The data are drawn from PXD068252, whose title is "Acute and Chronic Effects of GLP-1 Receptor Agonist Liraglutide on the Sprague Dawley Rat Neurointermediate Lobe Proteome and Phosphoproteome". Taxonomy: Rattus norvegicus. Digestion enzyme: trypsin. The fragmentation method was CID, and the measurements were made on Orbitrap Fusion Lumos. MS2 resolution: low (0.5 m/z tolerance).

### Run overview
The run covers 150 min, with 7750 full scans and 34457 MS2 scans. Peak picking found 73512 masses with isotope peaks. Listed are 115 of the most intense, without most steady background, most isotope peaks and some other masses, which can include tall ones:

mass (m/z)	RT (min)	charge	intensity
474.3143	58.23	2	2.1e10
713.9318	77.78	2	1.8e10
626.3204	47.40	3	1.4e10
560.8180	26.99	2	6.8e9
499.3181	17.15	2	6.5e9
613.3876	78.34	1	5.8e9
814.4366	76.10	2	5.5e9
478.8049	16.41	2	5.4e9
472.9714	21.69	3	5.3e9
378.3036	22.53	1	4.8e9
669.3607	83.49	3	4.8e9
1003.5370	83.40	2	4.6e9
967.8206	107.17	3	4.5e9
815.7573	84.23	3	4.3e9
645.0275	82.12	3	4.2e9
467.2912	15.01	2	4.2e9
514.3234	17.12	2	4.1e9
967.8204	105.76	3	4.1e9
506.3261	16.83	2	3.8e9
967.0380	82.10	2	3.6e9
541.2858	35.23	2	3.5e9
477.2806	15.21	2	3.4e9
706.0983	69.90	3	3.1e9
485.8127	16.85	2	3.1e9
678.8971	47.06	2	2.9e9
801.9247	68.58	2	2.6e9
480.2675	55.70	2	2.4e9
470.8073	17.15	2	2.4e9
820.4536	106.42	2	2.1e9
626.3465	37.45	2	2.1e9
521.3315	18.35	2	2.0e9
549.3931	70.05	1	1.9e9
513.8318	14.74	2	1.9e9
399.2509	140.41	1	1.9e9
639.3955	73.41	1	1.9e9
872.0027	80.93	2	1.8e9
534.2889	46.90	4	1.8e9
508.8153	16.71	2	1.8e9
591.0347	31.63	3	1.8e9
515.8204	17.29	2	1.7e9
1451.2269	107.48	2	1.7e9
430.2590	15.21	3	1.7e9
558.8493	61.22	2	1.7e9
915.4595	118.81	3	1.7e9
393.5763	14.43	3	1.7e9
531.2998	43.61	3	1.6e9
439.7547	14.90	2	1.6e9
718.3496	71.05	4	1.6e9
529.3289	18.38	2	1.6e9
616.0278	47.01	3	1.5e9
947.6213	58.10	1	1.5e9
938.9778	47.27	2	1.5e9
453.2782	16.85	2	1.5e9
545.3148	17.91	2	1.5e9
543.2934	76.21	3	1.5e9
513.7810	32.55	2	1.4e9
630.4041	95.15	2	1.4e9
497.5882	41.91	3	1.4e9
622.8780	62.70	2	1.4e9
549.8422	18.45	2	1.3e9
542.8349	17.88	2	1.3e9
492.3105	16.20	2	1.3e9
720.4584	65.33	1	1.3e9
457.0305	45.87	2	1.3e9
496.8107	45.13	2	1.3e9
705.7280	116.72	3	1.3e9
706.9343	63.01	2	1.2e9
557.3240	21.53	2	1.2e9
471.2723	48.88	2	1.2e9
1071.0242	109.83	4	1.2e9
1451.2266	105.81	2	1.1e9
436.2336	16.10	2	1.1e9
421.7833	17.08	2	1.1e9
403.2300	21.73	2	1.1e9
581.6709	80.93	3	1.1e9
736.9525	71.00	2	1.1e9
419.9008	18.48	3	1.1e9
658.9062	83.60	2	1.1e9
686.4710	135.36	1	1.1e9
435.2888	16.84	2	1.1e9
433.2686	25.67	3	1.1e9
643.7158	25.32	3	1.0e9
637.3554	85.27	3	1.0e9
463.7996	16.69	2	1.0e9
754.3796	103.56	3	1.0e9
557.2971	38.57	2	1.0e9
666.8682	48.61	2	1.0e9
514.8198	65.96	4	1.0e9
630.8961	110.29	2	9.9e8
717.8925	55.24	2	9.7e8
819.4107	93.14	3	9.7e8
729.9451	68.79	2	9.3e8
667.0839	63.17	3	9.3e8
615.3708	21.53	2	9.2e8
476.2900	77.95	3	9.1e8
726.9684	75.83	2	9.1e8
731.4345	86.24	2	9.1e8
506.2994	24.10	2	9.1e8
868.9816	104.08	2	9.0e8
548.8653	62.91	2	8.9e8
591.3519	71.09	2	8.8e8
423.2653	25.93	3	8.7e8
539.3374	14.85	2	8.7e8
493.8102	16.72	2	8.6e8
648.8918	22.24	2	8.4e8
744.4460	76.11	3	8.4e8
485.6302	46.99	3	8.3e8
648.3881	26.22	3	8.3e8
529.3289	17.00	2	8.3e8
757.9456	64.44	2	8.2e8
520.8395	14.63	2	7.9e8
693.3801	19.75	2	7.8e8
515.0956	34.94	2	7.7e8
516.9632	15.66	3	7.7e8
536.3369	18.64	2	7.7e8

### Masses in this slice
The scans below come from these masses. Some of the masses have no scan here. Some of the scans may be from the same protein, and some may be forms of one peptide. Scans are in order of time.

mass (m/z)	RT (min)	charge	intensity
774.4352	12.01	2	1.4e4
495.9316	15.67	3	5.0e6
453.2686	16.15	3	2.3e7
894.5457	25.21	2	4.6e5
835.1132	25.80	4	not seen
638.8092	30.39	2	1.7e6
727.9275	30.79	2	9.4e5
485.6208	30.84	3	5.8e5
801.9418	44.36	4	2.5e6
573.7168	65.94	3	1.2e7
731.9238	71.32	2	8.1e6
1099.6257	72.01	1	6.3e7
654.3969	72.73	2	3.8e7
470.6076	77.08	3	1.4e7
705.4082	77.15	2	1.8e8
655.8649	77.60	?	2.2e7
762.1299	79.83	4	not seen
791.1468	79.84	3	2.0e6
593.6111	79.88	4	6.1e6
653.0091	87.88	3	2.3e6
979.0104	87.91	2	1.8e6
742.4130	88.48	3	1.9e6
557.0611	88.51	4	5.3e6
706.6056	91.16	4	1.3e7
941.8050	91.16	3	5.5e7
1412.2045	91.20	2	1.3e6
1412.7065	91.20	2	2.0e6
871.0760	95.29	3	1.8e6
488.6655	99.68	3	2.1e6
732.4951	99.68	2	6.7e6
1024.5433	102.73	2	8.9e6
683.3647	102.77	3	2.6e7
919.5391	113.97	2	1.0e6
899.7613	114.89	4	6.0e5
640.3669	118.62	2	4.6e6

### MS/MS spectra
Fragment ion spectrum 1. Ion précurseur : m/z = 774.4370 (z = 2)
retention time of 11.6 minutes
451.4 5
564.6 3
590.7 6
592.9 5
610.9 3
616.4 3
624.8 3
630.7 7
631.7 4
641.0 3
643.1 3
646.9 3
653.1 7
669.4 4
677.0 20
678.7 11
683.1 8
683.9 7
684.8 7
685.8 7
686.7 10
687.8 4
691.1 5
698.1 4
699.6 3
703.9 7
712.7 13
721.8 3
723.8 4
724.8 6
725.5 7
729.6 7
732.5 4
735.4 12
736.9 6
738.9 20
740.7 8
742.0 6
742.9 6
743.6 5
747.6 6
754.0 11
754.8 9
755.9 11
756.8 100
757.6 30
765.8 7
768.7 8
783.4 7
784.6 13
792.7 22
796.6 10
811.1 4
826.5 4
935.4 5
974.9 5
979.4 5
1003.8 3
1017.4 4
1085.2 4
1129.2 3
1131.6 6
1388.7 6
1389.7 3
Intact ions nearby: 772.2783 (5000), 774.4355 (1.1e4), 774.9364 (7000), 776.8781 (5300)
ID: no confident match

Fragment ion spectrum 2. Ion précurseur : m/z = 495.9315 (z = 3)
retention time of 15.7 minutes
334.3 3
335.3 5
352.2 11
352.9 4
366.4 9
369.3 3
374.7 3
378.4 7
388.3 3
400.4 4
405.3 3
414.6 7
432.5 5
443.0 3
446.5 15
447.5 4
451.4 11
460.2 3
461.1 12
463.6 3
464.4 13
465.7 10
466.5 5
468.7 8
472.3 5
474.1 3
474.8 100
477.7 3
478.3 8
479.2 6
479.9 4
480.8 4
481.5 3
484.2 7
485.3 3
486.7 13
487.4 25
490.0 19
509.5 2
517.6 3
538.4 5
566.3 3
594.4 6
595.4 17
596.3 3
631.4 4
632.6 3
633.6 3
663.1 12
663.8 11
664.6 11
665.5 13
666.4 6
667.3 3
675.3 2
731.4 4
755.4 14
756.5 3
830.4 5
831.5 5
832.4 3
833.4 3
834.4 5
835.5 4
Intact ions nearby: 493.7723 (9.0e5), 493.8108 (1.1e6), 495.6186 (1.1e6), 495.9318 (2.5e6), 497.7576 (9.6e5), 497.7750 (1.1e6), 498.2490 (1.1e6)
ID: [TMTpro]-AM[Oxidation]AHC[Carbamidomethyl]GSK[TMTpro]
Chance of being right: 0.50
Alternatives: other - 0.50
Source protein: tRNA N6-adenosine threonylcarbamoyltransferase (Osgep, Q9WVS2), if the peptide is right
Fragment ions:
m/z 451.4: y1
m/z 538.4: y2
m/z 595.4: y3
m/z 755.4: y4
m/z 594.4: b3
m/z 731.4: b4
m/z 366.4: b4++
m/z 446.5: b5++
m/z 474.8: b6++
m/z 465.7: b6-H2O++
m/z 490.0: p-H2O+++
m/z 596.3: y3 M+1
m/z 756.5: y4 M+1

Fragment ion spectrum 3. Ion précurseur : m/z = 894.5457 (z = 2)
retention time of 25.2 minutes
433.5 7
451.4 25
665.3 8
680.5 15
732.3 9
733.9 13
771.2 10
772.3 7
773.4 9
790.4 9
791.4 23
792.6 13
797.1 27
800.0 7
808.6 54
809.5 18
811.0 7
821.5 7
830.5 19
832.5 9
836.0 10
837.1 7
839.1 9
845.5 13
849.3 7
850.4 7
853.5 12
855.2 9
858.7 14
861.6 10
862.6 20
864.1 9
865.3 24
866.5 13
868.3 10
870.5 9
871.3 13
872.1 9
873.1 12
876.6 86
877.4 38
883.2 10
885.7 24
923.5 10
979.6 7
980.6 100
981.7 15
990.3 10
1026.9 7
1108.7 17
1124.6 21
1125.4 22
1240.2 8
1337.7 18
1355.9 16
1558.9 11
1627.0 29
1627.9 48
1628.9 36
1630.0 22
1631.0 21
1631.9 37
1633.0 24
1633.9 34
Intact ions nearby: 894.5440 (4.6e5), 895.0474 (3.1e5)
ID: [TMTpro]-QK[TMTpro]DQTQK[TMTpro]
Chance of being right: 0.98
Source protein: Tropomodulin-2 (Tmod2, P70566)
Fragment ions:
m/z 451.4: y1
m/z 680.5: y3
m/z 808.6: y4
m/z 923.5: y5
m/z 1355.9: y6
m/z 980.6: b3
m/z 1108.7: b4
m/z 1337.7: b6
m/z 885.7: p-H2O++
m/z 809.5: y4 M+1
m/z 981.7: b3 M+1

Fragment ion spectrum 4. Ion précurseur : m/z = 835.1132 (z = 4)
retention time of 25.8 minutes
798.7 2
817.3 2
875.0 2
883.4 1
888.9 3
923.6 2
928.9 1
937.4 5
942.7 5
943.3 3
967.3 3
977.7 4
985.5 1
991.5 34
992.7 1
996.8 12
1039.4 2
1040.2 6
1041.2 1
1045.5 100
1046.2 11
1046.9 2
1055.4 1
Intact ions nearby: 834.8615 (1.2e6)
ID: unidentified

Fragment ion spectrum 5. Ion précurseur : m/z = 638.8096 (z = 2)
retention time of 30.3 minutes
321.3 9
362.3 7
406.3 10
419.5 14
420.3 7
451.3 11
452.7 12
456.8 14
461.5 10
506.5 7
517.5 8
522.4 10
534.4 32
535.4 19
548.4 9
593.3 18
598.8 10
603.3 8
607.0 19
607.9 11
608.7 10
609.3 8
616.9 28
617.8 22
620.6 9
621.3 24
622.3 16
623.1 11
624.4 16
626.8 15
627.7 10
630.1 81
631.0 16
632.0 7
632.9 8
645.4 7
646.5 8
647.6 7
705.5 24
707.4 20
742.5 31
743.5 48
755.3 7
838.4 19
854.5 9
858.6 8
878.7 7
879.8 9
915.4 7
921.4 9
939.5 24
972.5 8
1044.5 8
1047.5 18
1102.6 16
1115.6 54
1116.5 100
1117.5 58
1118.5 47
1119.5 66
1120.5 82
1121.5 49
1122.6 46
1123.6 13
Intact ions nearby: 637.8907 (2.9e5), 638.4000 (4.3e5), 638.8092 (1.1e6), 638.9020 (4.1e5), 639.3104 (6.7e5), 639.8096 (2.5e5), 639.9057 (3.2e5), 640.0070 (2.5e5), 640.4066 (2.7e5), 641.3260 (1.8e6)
ID: [TMTpro]-GC[Carbamidomethyl]ANMTYR
Chance of being right: 0.90
Source protein: Anoctamin (Ano10, A0ABK0LE79)
Fragment ions:
m/z 755.3: y6
m/z 915.4: y7
m/z 362.3: b1
m/z 522.4: b2
m/z 593.3: b3
m/z 707.4: b4
m/z 838.4: b5
m/z 939.5: b6
m/z 1102.6: b7
m/z 921.4: b6-H2O
m/z 630.1: p-H2O++

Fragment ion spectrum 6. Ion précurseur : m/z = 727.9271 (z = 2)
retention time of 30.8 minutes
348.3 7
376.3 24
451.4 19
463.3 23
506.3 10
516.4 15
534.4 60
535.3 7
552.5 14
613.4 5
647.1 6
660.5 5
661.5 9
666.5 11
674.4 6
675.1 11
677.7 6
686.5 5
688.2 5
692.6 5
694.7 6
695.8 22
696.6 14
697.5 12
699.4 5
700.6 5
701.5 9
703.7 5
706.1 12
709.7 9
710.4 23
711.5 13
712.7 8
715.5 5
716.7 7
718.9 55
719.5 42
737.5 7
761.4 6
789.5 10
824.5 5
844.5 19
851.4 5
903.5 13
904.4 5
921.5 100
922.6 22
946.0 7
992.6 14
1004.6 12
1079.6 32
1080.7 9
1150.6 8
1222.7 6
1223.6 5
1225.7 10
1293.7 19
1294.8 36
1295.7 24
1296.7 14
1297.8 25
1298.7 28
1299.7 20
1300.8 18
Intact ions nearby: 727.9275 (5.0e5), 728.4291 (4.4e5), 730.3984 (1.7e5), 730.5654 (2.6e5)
ID: [TMTpro]-ASAPSANTK[TMTpro]
Chance of being right: 0.99
Source protein: Nucleolar MIF4G domain-containing protein 1 (Nom1, A0A8I6AUC8)
Fragment ions:
m/z 451.4: y1
m/z 552.5: y2
m/z 666.5: y3
m/z 737.5: y4
m/z 824.5: y5
m/z 921.5: y6
m/z 992.6: y7
m/z 1079.6: y8
m/z 376.3: b1
m/z 463.3: b2
m/z 534.4: b3
m/z 789.5: b6
m/z 903.5: b7
m/z 1004.6: b8
m/z 516.4: b3-H2O
m/z 613.4: b4-H2O
m/z 348.3: a1
m/z 506.3: a3
m/z 761.4: a6
m/z 718.9: p-H2O++
m/z 904.4: b7 M+1
m/z 922.6: y6 M+1
m/z 1080.7: y8 M+1

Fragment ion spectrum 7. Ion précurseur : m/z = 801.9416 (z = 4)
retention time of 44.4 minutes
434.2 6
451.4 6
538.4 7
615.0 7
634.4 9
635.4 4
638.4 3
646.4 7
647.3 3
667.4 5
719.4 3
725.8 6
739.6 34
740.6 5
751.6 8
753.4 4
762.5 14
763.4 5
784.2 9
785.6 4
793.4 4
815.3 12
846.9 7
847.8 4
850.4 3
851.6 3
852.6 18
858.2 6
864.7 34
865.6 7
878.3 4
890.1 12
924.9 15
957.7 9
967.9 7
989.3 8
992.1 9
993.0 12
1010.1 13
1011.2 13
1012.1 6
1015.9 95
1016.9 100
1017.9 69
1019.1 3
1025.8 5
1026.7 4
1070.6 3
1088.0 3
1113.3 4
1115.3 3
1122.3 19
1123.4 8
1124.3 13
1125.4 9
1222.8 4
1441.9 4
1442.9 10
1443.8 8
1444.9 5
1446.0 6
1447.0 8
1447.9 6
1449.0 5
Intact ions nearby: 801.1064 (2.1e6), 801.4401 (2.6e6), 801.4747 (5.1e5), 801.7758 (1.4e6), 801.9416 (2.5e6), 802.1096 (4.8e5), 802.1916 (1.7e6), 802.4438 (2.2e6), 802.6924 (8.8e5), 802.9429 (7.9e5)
ID: [TMTpro]-EAEQPK[TMTpro]GEPESGEK[TMTpro]EESK[TMTpro]
Chance of being right: 0.99
Source protein: Heterochromatin protein 1-binding protein 3 (Hp1bp3, Q6P747)
Fragment ions:
m/z 451.4: y1
m/z 538.4: y2
m/z 667.4: y3
m/z 615.0: y5++
m/z 751.6: y8++
m/z 864.7: y10++
m/z 957.7: y12++
m/z 815.3: y14+++
m/z 634.4: b3
m/z 762.5: b4
m/z 646.4: b6++
m/z 739.6: b8++
m/z 852.6: b10++
m/z 989.3: b13++
m/z 890.1: b16+++
m/z 924.9: b12++ or y17+++
m/z 635.4: b3 M+1
m/z 763.4: b4 M+1

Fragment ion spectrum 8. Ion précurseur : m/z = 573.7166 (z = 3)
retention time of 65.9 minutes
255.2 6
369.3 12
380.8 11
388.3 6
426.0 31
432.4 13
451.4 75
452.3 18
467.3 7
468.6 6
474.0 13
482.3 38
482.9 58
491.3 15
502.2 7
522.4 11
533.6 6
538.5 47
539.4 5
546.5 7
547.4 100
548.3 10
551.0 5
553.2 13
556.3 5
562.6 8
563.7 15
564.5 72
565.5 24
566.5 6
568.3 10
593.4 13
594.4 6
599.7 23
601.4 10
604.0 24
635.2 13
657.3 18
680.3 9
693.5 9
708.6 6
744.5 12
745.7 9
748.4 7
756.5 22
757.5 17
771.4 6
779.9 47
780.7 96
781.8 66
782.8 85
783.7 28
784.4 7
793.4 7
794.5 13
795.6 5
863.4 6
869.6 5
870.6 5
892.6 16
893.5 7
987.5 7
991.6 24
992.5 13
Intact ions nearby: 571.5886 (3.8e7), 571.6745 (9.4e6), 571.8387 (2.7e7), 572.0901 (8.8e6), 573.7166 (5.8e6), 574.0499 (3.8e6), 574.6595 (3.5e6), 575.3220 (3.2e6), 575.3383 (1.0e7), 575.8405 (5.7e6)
ID: [TMTpro]-K[TMTpro]LIYAAK[TMTpro]
Chance of being right: 0.99
Source protein: Melanoma inhibitory activity protein 2 (Mia2, A0A8I5ZSK4)
Fragment ions:
m/z 451.4: y1
m/z 522.4: y2
m/z 593.4: y3
m/z 756.5: y4
m/z 869.6: y5
m/z 369.3: b1++
m/z 426.0: b2++
m/z 482.3: b3++
m/z 563.7: b4++
m/z 599.7: b5++
m/z 635.2: b6++
m/z 452.3: y1 M+1
m/z 594.4: y3 M+1

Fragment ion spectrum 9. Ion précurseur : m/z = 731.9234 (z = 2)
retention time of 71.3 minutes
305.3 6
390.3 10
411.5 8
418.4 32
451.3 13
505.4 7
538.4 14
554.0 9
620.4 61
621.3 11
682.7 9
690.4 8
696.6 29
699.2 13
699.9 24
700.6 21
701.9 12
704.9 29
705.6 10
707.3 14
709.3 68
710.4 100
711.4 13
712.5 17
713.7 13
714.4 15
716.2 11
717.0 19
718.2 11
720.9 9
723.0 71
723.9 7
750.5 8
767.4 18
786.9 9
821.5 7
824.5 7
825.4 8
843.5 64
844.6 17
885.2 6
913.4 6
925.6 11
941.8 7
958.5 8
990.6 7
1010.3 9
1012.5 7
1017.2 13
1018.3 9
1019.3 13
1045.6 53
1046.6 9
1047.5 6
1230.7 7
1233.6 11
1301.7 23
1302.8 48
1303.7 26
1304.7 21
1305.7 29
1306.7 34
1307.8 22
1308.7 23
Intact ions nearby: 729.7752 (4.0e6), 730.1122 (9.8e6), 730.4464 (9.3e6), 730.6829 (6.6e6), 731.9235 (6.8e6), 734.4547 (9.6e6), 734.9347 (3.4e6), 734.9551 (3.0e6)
ID: [TMTpro]-ISDFGTSK[TMTpro]
Chance of being right: 0.99
Source protein: Mitogen-activated protein kinase kinase kinase 12 (Map3k12, Q63796)
Fragment ions:
m/z 451.3: y1
m/z 538.4: y2
m/z 696.6: y4
m/z 843.5: y5
m/z 958.5: y6
m/z 1045.6: y7
m/z 418.4: b1
m/z 505.4: b2
m/z 620.4: b3
m/z 767.4: b4
m/z 824.5: b5
m/z 925.6: b6
m/z 1012.5: b7
m/z 825.4: y5-H2O
m/z 390.3: a1
m/z 723.0: p-H2O++
m/z 621.3: b3 M+1
m/z 844.6: y5 M+1
m/z 1046.6: y7 M+1

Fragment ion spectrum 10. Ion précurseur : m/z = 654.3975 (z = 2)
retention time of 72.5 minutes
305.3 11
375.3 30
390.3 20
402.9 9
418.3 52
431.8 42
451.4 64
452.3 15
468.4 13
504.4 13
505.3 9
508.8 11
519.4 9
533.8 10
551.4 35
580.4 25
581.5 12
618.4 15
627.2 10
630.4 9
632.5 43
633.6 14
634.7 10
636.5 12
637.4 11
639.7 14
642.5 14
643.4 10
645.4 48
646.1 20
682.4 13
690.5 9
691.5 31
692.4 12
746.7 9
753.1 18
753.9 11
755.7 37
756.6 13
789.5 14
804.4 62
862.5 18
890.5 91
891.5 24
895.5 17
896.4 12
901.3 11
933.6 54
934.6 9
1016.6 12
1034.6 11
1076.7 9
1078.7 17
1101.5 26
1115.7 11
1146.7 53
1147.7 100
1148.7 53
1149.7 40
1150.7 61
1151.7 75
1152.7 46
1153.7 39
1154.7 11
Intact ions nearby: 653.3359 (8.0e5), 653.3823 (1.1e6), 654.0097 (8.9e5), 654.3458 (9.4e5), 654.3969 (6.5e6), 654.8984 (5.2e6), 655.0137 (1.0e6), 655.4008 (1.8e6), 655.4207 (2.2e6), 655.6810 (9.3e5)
ID: [TMTpro]-ITTAIETVR
Chance of being right: 0.98
Source protein: Transcobalamin-2 (Tcn2, Q9R0D6)
Fragment ions:
m/z 375.3: y3
m/z 504.4: y4
m/z 789.5: y7
m/z 890.5: y8
m/z 418.3: b1
m/z 519.4: b2
m/z 691.5: b4
m/z 933.6: b6
m/z 1034.6: b7
m/z 1016.6: b7-H2O
m/z 1115.7: b8-H2O
m/z 390.3: a1
m/z 645.4: p-H2O++
m/z 692.4: b4 M+1
m/z 891.5: y8 M+1
m/z 934.6: b6 M+1

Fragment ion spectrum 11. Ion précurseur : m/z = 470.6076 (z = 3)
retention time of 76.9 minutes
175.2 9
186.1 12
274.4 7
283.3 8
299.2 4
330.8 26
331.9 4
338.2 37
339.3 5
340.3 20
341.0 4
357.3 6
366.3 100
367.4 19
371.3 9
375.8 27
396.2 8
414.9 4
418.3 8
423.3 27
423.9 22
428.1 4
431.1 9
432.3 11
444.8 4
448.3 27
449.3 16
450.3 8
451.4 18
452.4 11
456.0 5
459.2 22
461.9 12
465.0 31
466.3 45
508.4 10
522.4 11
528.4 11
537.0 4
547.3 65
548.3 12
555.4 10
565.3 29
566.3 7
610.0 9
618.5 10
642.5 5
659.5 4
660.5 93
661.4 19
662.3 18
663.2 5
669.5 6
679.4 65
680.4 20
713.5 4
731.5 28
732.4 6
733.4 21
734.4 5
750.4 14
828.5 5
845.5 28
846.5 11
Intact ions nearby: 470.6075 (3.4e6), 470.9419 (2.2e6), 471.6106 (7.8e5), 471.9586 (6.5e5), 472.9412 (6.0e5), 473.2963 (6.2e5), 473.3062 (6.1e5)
ID: [TMTpro]-LEIANVQYR
Chance of being right: 0.99
Source protein: CD59 glycoprotein (Cd59, P27274)
Fragment ions:
m/z 175.2: y1
m/z 338.2: y2
m/z 466.3: y3
m/z 565.3: y4
m/z 283.3: y4++
m/z 679.4: y5
m/z 340.3: y5++
m/z 750.4: y6
m/z 375.8: y6++
m/z 432.3: y7++
m/z 418.3: b1
m/z 547.3: b2
m/z 660.5: b3
m/z 731.5: b4
m/z 366.3: b4++
m/z 845.5: b5
m/z 423.3: b5++
m/z 537.0: b7++
m/z 618.5: b8++
m/z 448.3: y3-H2O
m/z 733.4: y6-NH3
m/z 642.5: b3-H2O
m/z 713.5: b4-H2O
m/z 357.3: b4-H2O++
m/z 828.5: b5-NH3
m/z 465.0: p-H2O+++
m/z 548.3: b2 M+1
m/z 566.3: y4 M+1
m/z 661.4: b3 M+1
m/z 680.4: y5 M+1
m/z 732.4: b4 M+1
m/z 734.4: y6-NH3 M+1
m/z 846.5: b5 M+1

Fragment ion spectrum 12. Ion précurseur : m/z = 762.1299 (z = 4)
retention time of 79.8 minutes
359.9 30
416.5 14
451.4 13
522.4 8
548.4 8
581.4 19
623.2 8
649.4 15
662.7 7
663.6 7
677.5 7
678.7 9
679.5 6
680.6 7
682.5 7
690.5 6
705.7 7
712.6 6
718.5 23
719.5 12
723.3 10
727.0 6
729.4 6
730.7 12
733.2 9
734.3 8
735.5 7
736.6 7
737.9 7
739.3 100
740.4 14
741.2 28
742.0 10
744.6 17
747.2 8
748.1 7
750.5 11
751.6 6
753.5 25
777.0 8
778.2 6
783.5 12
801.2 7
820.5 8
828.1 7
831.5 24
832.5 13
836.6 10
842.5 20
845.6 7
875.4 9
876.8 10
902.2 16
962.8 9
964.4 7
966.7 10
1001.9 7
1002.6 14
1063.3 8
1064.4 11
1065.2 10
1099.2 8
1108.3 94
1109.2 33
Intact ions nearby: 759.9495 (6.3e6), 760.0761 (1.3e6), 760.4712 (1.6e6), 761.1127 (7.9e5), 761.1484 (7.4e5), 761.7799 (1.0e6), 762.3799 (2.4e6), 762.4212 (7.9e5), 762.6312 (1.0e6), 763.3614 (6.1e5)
ID: [TMTpro]-IYHLPDAESDEDEDFK[TMTpro]EQTR
Chance of being right: 0.99
Source protein: Septin-2 (Septin2, Q91Y81)
Fragment ions:
m/z 801.2: y10++
m/z 902.2: y12++
m/z 966.7: y13++
m/z 1001.9: y14++
m/z 1108.3: y16++
m/z 739.3: y16+++
m/z 581.4: b2
m/z 718.5: b3
m/z 359.9: b3++
m/z 831.5: b4
m/z 416.5: b4++
m/z 522.4: b6++
m/z 723.3: b10++
m/z 845.6: b12++
m/z 836.6: b12-H2O++
m/z 690.5: a3
m/z 719.5: b3 M+1
m/z 832.5: b4 M+1

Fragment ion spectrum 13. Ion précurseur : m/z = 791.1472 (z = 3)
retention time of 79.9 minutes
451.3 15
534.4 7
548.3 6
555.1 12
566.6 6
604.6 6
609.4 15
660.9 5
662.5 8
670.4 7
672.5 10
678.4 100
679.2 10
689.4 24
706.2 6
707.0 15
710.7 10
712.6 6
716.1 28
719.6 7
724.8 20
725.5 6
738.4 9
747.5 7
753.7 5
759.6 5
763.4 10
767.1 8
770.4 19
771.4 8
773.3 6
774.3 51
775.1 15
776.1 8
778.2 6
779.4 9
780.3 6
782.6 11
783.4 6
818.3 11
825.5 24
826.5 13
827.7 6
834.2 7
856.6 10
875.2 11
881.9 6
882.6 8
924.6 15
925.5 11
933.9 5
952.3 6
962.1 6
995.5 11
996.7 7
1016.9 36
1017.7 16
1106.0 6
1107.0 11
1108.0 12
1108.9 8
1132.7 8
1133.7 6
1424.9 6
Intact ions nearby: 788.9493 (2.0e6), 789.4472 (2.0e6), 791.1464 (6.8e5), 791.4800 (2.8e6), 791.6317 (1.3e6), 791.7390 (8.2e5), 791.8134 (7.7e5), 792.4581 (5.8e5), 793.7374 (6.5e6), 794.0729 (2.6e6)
ID: LLLPGELAK[TMTpro]HAVSEGTK[TMTpro]
Chance of being right: 0.99
Source protein: Histone H2B type 1 (Q00715) (or a close relative)
Fragment ions:
m/z 451.3: y1
m/z 609.4: y3
m/z 738.4: y4
m/z 825.5: y5
m/z 924.6: y6
m/z 995.5: y7
m/z 1132.7: y8
m/z 875.2: y11++
m/z 1016.9: y14++
m/z 678.4: y14+++
m/z 689.4: b10++
m/z 724.8: b11++
m/z 774.3: b12++
m/z 534.4: y2-H2O
m/z 826.5: y5 M+1
m/z 925.5: y6 M+1
m/z 996.7: y7 M+1
m/z 1133.7: y8 M+1

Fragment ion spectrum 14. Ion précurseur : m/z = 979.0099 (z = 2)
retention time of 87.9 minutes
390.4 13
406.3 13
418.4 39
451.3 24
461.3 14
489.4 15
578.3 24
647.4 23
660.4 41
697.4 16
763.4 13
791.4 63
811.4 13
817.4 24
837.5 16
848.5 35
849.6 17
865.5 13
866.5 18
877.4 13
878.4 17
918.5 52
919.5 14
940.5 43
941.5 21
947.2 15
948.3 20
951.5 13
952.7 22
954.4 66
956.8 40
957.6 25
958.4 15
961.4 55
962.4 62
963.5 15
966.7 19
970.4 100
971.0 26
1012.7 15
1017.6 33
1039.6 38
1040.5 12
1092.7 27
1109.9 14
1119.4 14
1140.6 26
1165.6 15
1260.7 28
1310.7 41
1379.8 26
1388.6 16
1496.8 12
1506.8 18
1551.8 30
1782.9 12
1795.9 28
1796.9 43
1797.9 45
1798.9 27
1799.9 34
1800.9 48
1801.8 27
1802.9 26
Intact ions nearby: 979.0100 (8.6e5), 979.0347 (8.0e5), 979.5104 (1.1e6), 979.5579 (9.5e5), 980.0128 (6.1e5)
ID: [TMTpro]-TYQNEVTGLWTQGR
Chance of being right: 0.99
Source protein: Spectrin repeat containing nuclear envelope protein 1 (Syne1, A0ABK0LEP2)
Fragment ions:
m/z 461.3: y4
m/z 647.4: y5
m/z 817.4: y7
m/z 918.5: y8
m/z 1017.6: y9
m/z 1260.7: y11
m/z 1388.6: y12
m/z 1551.8: y13
m/z 406.3: b1
m/z 697.4: b3
m/z 811.4: b4
m/z 940.5: b5
m/z 1039.6: b6
m/z 1140.6: b7
m/z 1310.7: b9
m/z 1496.8: b10
m/z 1782.9: b13
m/z 970.4: p-H2O++
m/z 919.5: y8 M+1
m/z 941.5: b5 M+1
m/z 1040.5: b6 M+1

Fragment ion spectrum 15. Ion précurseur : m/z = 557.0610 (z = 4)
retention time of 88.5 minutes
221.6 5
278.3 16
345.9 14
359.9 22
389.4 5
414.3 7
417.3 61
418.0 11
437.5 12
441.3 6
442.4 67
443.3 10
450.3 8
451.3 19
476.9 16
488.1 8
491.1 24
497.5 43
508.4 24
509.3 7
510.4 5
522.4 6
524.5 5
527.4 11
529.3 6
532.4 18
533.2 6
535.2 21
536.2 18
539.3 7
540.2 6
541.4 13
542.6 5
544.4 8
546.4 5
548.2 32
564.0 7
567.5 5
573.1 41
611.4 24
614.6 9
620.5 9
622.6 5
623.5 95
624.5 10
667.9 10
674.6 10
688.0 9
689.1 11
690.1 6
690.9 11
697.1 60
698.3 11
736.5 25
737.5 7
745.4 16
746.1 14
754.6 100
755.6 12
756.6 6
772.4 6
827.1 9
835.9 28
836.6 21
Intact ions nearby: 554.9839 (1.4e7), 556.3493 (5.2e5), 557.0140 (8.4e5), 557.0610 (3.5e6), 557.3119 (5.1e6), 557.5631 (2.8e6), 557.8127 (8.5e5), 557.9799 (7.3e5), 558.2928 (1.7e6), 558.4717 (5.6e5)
ID: [TMTpro]-HLYDFTGTLHLDGK[TMTpro]
Chance of being right: 0.99
Source protein: Phospholipid-transporting ATPase (Atp8a2, A0A8I5ZQP3)
Fragment ions:
m/z 451.3: y1
m/z 508.4: y2
m/z 736.5: y4
m/z 437.5: y5++
m/z 544.4: y7++
m/z 573.1: y8++
m/z 697.1: y10++
m/z 754.6: y11++
m/z 835.9: y12++
m/z 442.4: b1
m/z 278.3: b2++
m/z 359.9: b3++
m/z 417.3: b4++
m/z 491.1: b5++
m/z 541.4: b6++
m/z 620.5: b8++
m/z 745.4: b10++
m/z 497.5: b10+++
m/z 611.4: b8-H2O++
m/z 667.9: b9-H2O++
m/z 414.3: a1
m/z 527.4: a2
m/z 623.5: y3 or y9++
m/z 443.3: b1 M+1
m/z 509.3: y2 M+1
m/z 737.5: y4 M+1

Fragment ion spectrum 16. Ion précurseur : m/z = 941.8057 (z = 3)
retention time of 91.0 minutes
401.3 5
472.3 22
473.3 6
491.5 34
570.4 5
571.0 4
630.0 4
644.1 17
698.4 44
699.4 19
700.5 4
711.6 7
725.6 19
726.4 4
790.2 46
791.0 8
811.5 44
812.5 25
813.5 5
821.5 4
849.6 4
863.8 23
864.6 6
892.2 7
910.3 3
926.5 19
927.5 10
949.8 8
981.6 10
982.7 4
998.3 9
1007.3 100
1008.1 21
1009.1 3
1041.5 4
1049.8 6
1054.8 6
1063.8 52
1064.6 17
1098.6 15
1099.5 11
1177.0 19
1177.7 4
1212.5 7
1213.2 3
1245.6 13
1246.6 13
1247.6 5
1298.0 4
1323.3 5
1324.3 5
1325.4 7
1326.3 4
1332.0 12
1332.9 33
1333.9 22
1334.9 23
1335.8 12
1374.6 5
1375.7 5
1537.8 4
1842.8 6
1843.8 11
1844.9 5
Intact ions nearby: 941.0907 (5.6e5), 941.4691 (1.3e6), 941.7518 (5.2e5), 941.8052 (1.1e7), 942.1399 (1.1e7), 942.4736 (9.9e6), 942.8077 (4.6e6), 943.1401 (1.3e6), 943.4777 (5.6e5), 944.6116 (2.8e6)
ID: [TMTpro]-K[TMTpro]EDGTFYEFGDDIPEAPER
Chance of being right: 0.99
Source protein: Asparagine--tRNA ligase, cytoplasmic (Nars1, F1LPV0)
Fragment ions:
m/z 401.3: y3
m/z 472.3: y4
m/z 698.4: y6
m/z 811.5: y7
m/z 926.5: y8
m/z 1041.5: y9
m/z 1098.6: y10
m/z 1245.6: y11
m/z 1374.6: y12
m/z 1537.8: y13
m/z 1842.8: y16
m/z 981.6: b3
m/z 491.5: b3++
m/z 570.4: b5++
m/z 644.1: b6++
m/z 725.6: b7++
m/z 790.2: b8++
m/z 863.8: b9++
m/z 892.2: b10++
m/z 949.8: b11++
m/z 1007.3: b12++
m/z 1063.8: b13++
m/z 1177.0: b15++
m/z 1325.4: b18++
m/z 849.6: b2-NH3
m/z 998.3: b12-H2O++
m/z 473.3: y4 M+1
m/z 699.4: y6 M+1
m/z 812.5: y7 M+1
m/z 927.5: y8 M+1
m/z 982.7: b3 M+1
m/z 1099.5: y10 M+1
m/z 1375.7: y12 M+1

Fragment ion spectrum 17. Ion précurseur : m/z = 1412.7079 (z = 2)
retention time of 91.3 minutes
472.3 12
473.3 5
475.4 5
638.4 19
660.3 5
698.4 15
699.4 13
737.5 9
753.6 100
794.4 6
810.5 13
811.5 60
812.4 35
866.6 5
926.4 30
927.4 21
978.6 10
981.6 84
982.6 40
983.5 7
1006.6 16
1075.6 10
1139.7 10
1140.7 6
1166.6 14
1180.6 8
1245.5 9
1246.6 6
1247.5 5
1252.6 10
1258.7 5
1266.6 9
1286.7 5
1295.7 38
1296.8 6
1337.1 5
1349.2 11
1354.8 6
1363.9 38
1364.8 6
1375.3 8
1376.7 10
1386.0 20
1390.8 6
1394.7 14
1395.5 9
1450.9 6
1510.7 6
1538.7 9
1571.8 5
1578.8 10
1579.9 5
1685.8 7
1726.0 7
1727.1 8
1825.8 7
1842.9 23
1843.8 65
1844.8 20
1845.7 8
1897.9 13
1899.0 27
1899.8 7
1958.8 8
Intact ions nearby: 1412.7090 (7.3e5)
ID: [TMTpro]-K[TMTpro]EDGTFYEFGDDIPEAPER picked at isotope +1
Chance of being right: 0.99
Source protein: Asparagine--tRNA ligase, cytoplasmic (Nars1, F1LPV0)
Fragment ions:
m/z 472.3: y4
m/z 698.4: y6
m/z 811.5: y7
m/z 926.4: y8
m/z 1245.5: y11
m/z 1842.9: y16
m/z 737.5: b1
m/z 866.6: b2
m/z 981.6: b3
m/z 1139.7: b5
m/z 1286.7: b6
m/z 1578.8: b8
m/z 1726.0: b9
m/z 1897.9: b11
m/z 794.4: y7-NH3
m/z 1825.8: y16-NH3
m/z 1258.7: a6
m/z 812.4: y7 M+1
m/z 927.4: y8 M+1
m/z 982.6: b3 M+1
m/z 1140.7: b5 M+1
m/z 1246.6: y11 M+1
m/z 1579.9: b8 M+1
m/z 1727.1: b9 M+1

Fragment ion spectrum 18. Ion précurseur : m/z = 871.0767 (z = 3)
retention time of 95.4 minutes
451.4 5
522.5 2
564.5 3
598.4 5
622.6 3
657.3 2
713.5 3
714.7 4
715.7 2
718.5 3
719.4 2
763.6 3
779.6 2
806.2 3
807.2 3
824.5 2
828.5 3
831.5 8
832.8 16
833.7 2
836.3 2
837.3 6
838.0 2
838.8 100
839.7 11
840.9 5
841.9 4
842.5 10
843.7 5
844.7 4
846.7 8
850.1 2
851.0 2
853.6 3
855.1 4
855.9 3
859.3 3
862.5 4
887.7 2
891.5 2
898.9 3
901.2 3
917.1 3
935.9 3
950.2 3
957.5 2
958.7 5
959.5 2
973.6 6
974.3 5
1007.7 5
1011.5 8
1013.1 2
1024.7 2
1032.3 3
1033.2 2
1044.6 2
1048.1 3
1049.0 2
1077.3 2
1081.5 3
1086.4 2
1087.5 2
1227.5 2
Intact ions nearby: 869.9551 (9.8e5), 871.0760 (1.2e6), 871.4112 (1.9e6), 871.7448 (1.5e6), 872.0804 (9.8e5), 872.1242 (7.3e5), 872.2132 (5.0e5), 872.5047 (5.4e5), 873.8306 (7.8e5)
ID: [TMTpro]-IYHLPDAES[Phospho]DEDEDFK[TMTpro]
Chance of being right: 0.99
Source protein: Septin-2 (Septin2, Q91Y81)
Fragment ions:
m/z 451.4: y1
m/z 598.4: y2
m/z 713.5: y3
m/z 718.5: b3
m/z 831.5: b4
m/z 763.6: b10++
m/z 824.5: y4-H2O
m/z 714.7: b10-H3PO4++
m/z 901.2: b13-H3PO4++
m/z 958.7: b14-H3PO4++
m/z 1032.3: b15-H3PO4++
m/z 842.5: y4 or y11++
m/z 838.8: p-H3PO4+++

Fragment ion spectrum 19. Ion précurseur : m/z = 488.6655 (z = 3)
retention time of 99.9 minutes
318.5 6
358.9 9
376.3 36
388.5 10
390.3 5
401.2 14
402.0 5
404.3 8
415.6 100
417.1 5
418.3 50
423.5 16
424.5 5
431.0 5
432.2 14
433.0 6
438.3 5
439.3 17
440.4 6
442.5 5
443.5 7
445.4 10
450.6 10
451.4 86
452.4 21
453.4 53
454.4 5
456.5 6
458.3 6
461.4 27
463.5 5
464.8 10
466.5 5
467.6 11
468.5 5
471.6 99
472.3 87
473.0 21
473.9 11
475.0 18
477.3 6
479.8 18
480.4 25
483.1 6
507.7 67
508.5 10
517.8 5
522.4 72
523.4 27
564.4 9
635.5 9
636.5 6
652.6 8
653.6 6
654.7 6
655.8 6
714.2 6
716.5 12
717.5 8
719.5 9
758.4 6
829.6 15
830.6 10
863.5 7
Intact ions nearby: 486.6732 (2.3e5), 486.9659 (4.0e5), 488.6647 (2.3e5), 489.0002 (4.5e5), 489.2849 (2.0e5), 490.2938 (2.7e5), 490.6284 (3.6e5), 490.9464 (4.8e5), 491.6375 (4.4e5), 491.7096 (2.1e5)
ID: [TMTpro]-LAINLLAK[TMTpro]
Chance of being right: 0.98
Source protein: Epidermal growth factor receptor kinase substrate 8-like protein 2 (Eps8l2_predicted, A6HXU8)
Fragment ions:
m/z 451.4: y1
m/z 522.4: y2
m/z 635.5: y3
m/z 418.3: b1
m/z 716.5: b4
m/z 358.9: b4++
m/z 829.6: b5
m/z 415.6: b5++
m/z 507.7: b7++
m/z 390.3: a1
m/z 461.4: a2
m/z 452.4: y1 M+1
m/z 523.4: y2 M+1

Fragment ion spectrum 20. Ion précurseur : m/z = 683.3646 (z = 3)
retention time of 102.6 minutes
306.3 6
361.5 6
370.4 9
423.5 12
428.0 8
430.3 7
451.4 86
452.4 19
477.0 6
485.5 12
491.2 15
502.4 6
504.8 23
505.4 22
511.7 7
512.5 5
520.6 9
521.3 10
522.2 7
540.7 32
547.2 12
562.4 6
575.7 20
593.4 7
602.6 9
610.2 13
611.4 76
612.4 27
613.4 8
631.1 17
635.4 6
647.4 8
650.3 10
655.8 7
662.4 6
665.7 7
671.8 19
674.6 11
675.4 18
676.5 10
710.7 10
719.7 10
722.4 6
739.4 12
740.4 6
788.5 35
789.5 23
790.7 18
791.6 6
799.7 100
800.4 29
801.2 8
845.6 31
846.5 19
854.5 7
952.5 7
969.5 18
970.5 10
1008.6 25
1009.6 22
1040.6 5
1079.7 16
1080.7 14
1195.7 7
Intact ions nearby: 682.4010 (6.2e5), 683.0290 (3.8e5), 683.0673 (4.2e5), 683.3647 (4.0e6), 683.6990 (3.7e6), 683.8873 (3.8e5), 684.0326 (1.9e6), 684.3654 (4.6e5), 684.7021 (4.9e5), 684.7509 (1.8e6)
ID: [TMTpro]-WALLGYADDQC[Carbamidomethyl]K[TMTpro]
Chance of being right: 0.99
Source protein: Glyoxalase domain-containing protein 4 (Glod4, Q5I0D1)
Fragment ions:
m/z 451.4: y1
m/z 611.4: y2
m/z 306.3: y2++
m/z 739.4: y3
m/z 370.4: y3++
m/z 854.5: y4
m/z 969.5: y5
m/z 485.5: y5++
m/z 1040.6: y6
m/z 520.6: y6++
m/z 602.6: y7++
m/z 631.1: y8++
m/z 491.2: b1
m/z 562.4: b2
m/z 675.4: b3
m/z 788.5: b4
m/z 845.6: b5
m/z 1008.6: b6
m/z 504.8: b6++
m/z 1079.7: b7
m/z 540.7: b7++
m/z 719.7: b10++
m/z 799.7: b11++
m/z 722.4: y3-NH3
m/z 952.5: y5-NH3
m/z 647.4: a3
m/z 452.4: y1 M+1
m/z 612.4: y2 M+1
m/z 676.5: b3 M+1
m/z 740.4: y3 M+1
m/z 846.5: b5 M+1
m/z 970.5: y5 M+1

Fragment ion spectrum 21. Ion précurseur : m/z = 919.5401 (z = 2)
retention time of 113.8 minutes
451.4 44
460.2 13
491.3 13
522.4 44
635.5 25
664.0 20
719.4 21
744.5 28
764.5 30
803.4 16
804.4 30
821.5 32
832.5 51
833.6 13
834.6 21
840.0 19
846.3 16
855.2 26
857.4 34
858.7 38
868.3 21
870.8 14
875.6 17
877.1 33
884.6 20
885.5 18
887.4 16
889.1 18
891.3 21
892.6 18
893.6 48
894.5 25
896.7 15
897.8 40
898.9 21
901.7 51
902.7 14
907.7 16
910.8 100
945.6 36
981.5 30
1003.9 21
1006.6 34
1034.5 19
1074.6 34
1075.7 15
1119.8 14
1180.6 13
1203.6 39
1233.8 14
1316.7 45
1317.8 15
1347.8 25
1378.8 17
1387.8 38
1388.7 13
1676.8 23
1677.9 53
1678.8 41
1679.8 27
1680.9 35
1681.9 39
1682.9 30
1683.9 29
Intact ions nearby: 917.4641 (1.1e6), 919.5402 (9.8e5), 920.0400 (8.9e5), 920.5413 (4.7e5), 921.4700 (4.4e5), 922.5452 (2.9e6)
ID: [TMTpro]-WNNLLEEIAK[TMTpro]
Chance of being right: 0.99
Source protein: Spectrin repeat containing nuclear envelope protein 1 (Syne1, A0ABK0LEP2)
Fragment ions:
m/z 451.4: y1
m/z 522.4: y2
m/z 635.5: y3
m/z 764.5: y4
m/z 893.6: y5
m/z 1006.6: y6
m/z 1119.8: y7
m/z 1233.8: y8
m/z 1347.8: y9
m/z 491.3: b1
m/z 719.4: b3
m/z 832.5: b4
m/z 945.6: b5
m/z 1074.6: b6
m/z 1203.6: b7
m/z 1316.7: b8
m/z 1387.8: b9
m/z 875.6: y5-H2O
m/z 910.8: p-H2O++
m/z 833.6: b4 M+1
m/z 894.5: y5 M+1
m/z 1075.7: b6 M+1
m/z 1317.8: b8 M+1
m/z 1388.7: b9 M+1

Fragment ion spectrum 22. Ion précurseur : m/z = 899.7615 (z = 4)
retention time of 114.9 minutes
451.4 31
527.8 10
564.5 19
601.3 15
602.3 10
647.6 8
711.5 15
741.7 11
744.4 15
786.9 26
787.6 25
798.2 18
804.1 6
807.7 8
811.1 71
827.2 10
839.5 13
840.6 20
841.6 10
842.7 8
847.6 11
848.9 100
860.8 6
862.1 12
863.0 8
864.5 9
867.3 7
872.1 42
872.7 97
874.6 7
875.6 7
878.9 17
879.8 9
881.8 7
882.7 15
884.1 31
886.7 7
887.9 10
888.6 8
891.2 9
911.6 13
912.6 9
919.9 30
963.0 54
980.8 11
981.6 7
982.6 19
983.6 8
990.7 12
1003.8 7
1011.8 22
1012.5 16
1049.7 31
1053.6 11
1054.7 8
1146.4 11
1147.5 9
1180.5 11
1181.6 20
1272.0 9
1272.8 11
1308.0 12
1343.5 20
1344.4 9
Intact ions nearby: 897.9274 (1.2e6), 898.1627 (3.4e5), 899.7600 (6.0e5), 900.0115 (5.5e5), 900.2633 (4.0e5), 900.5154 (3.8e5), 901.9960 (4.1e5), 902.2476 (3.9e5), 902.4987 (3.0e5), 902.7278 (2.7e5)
ID: [TMTpro]-SK[TMTpro]DDQVTVIGAGVTLHEALAAAEM[Oxidation]LK[TMTpro]
Chance of being right: 0.99
Source protein: Transketolase (Tkt, P50137)
Fragment ions:
m/z 451.4: y1
m/z 564.5: y2
m/z 711.5: y3
m/z 840.6: y4
m/z 911.6: y5
m/z 982.6: y6
m/z 1053.6: y7
m/z 886.7: y23+++
m/z 741.7: b8++
m/z 798.2: b9++
m/z 862.1: b11++
m/z 990.7: b14++
m/z 1180.5: b17++
m/z 811.1: b18+++
m/z 1308.0: b20++
m/z 1343.5: b21++
m/z 963.0: b23+++
m/z 807.7: b2-NH3
m/z 1272.0: y22++ or b19++
m/z 841.6: y4 M+1
m/z 912.6: y5 M+1
m/z 983.6: y6 M+1

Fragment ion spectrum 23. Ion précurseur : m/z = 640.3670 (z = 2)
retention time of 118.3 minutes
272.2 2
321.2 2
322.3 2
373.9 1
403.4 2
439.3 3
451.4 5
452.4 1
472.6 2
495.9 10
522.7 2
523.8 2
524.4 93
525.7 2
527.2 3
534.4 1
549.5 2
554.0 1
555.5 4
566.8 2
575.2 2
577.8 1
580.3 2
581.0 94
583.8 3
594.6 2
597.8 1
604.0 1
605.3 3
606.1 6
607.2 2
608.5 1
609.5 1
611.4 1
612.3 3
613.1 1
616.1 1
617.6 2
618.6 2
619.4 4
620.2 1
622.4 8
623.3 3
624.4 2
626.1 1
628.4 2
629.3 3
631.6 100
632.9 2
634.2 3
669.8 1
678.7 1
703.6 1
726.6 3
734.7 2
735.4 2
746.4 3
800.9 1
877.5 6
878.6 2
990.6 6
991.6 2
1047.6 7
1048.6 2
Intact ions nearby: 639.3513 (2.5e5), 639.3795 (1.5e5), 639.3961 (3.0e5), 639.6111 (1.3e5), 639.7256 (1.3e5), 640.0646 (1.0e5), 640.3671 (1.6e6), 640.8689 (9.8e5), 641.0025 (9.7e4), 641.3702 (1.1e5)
ID: [TMTpro]-ELQAMLGLT
Chance of being right: 0.98
Source protein: Importin 4 (Predicted), isoform CRA_b (Ipo4, A6KH24)
Fragment ions:
m/z 403.4: y4
m/z 605.3: y6
m/z 746.4: b4
m/z 877.5: b5
m/z 990.6: b6
m/z 495.9: b6++
m/z 1047.6: b7
m/z 272.2: y3-H2O
m/z 631.6: p-H2O++
m/z 878.6: b5 M+1
m/z 991.6: b6 M+1
m/z 1048.6: b7 M+1

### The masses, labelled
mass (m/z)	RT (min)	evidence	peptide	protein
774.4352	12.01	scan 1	unknown	-
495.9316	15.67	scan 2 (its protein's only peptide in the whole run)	[TMTpro]-AM[Oxidation]AHC[Carbamidomethyl]GSK[TMTpro] (uncertain)	Osgep, if the peptide is right (rests on one peptide)
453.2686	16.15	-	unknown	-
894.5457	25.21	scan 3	[TMTpro]-QK[TMTpro]DQTQK[TMTpro]	Tmod2
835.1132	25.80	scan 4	unknown	-
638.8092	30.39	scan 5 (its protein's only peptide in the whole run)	[TMTpro]-GC[Carbamidomethyl]ANMTYR	Ano10 (rests on one peptide)
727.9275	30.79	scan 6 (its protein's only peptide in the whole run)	[TMTpro]-ASAPSANTK[TMTpro]	Nom1 (rests on one peptide)
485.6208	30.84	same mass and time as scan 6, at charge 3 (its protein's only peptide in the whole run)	[TMTpro]-ASAPSANTK[TMTpro]	Nom1 (rests on one peptide)
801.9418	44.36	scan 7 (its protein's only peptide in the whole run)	[TMTpro]-EAEQPK[TMTpro]GEPESGEK[TMTpro]EESK[TMTpro]	Hp1bp3 (rests on one peptide)
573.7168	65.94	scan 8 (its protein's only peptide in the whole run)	[TMTpro]-K[TMTpro]LIYAAK[TMTpro]	Mia2 (rests on one peptide)
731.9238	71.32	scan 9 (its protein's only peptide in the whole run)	[TMTpro]-ISDFGTSK[TMTpro]	Map3k12 (rests on one peptide)
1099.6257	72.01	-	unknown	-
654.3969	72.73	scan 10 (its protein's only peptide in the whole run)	[TMTpro]-ITTAIETVR	Tcn2 (rests on one peptide)
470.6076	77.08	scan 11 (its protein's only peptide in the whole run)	[TMTpro]-LEIANVQYR	Cd59 (rests on one peptide)
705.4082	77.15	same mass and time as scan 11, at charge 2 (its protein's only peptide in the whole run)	[TMTpro]-LEIANVQYR	Cd59 (rests on one peptide)
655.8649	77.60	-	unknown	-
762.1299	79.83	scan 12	[TMTpro]-IYHLPDAESDEDEDFK[TMTpro]EQTR	Septin2
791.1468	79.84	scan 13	LLLPGELAK[TMTpro]HAVSEGTK[TMTpro]	Histone H2B type 1 (Q00715) (or a close relative)
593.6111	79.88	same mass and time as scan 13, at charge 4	LLLPGELAK[TMTpro]HAVSEGTK[TMTpro]	Histone H2B type 1 (Q00715) (or a close relative)
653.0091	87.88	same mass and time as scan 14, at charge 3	[TMTpro]-TYQNEVTGLWTQGR	Syne1
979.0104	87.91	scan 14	[TMTpro]-TYQNEVTGLWTQGR	Syne1
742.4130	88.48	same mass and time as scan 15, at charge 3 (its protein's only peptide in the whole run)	[TMTpro]-HLYDFTGTLHLDGK[TMTpro]	Atp8a2 (rests on one peptide)
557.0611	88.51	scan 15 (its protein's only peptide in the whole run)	[TMTpro]-HLYDFTGTLHLDGK[TMTpro]	Atp8a2 (rests on one peptide)
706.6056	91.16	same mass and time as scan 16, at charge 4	[TMTpro]-K[TMTpro]EDGTFYEFGDDIPEAPER	Nars1
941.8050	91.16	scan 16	[TMTpro]-K[TMTpro]EDGTFYEFGDDIPEAPER	Nars1
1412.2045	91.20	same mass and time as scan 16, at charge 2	[TMTpro]-K[TMTpro]EDGTFYEFGDDIPEAPER	Nars1
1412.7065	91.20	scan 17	[TMTpro]-K[TMTpro]EDGTFYEFGDDIPEAPER picked at isotope +1	Nars1
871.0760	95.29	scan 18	[TMTpro]-IYHLPDAES[Phospho]DEDEDFK[TMTpro]	Septin2
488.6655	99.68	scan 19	[TMTpro]-LAINLLAK[TMTpro]	Epidermal growth factor receptor kinase substrate 8-like protein 2 (A6HXU8)
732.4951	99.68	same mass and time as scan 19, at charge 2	[TMTpro]-LAINLLAK[TMTpro]	Epidermal growth factor receptor kinase substrate 8-like protein 2 (A6HXU8)
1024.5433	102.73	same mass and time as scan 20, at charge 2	[TMTpro]-WALLGYADDQC[Carbamidomethyl]K[TMTpro]	Glod4
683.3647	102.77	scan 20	[TMTpro]-WALLGYADDQC[Carbamidomethyl]K[TMTpro]	Glod4
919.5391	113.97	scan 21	[TMTpro]-WNNLLEEIAK[TMTpro]	Syne1
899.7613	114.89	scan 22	[TMTpro]-SK[TMTpro]DDQVTVIGAGVTLHEALAAAEM[Oxidation]LK[TMTpro]	Tkt
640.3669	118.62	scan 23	[TMTpro]-ELQAMLGLT	Ipo4

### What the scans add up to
- Scans 12 and 18: 2 peptides of Septin-2 (Septin2, Q91Y81). These scans cover residues 210-229 of its 361 residues.
- Scans 14 and 21: 2 peptides of Spectrin repeat containing nuclear envelope protein 1 (Syne1, A0ABK0LEP2). These scans cover residues 4493-4506 and 7223-7232 of its 8820 residues.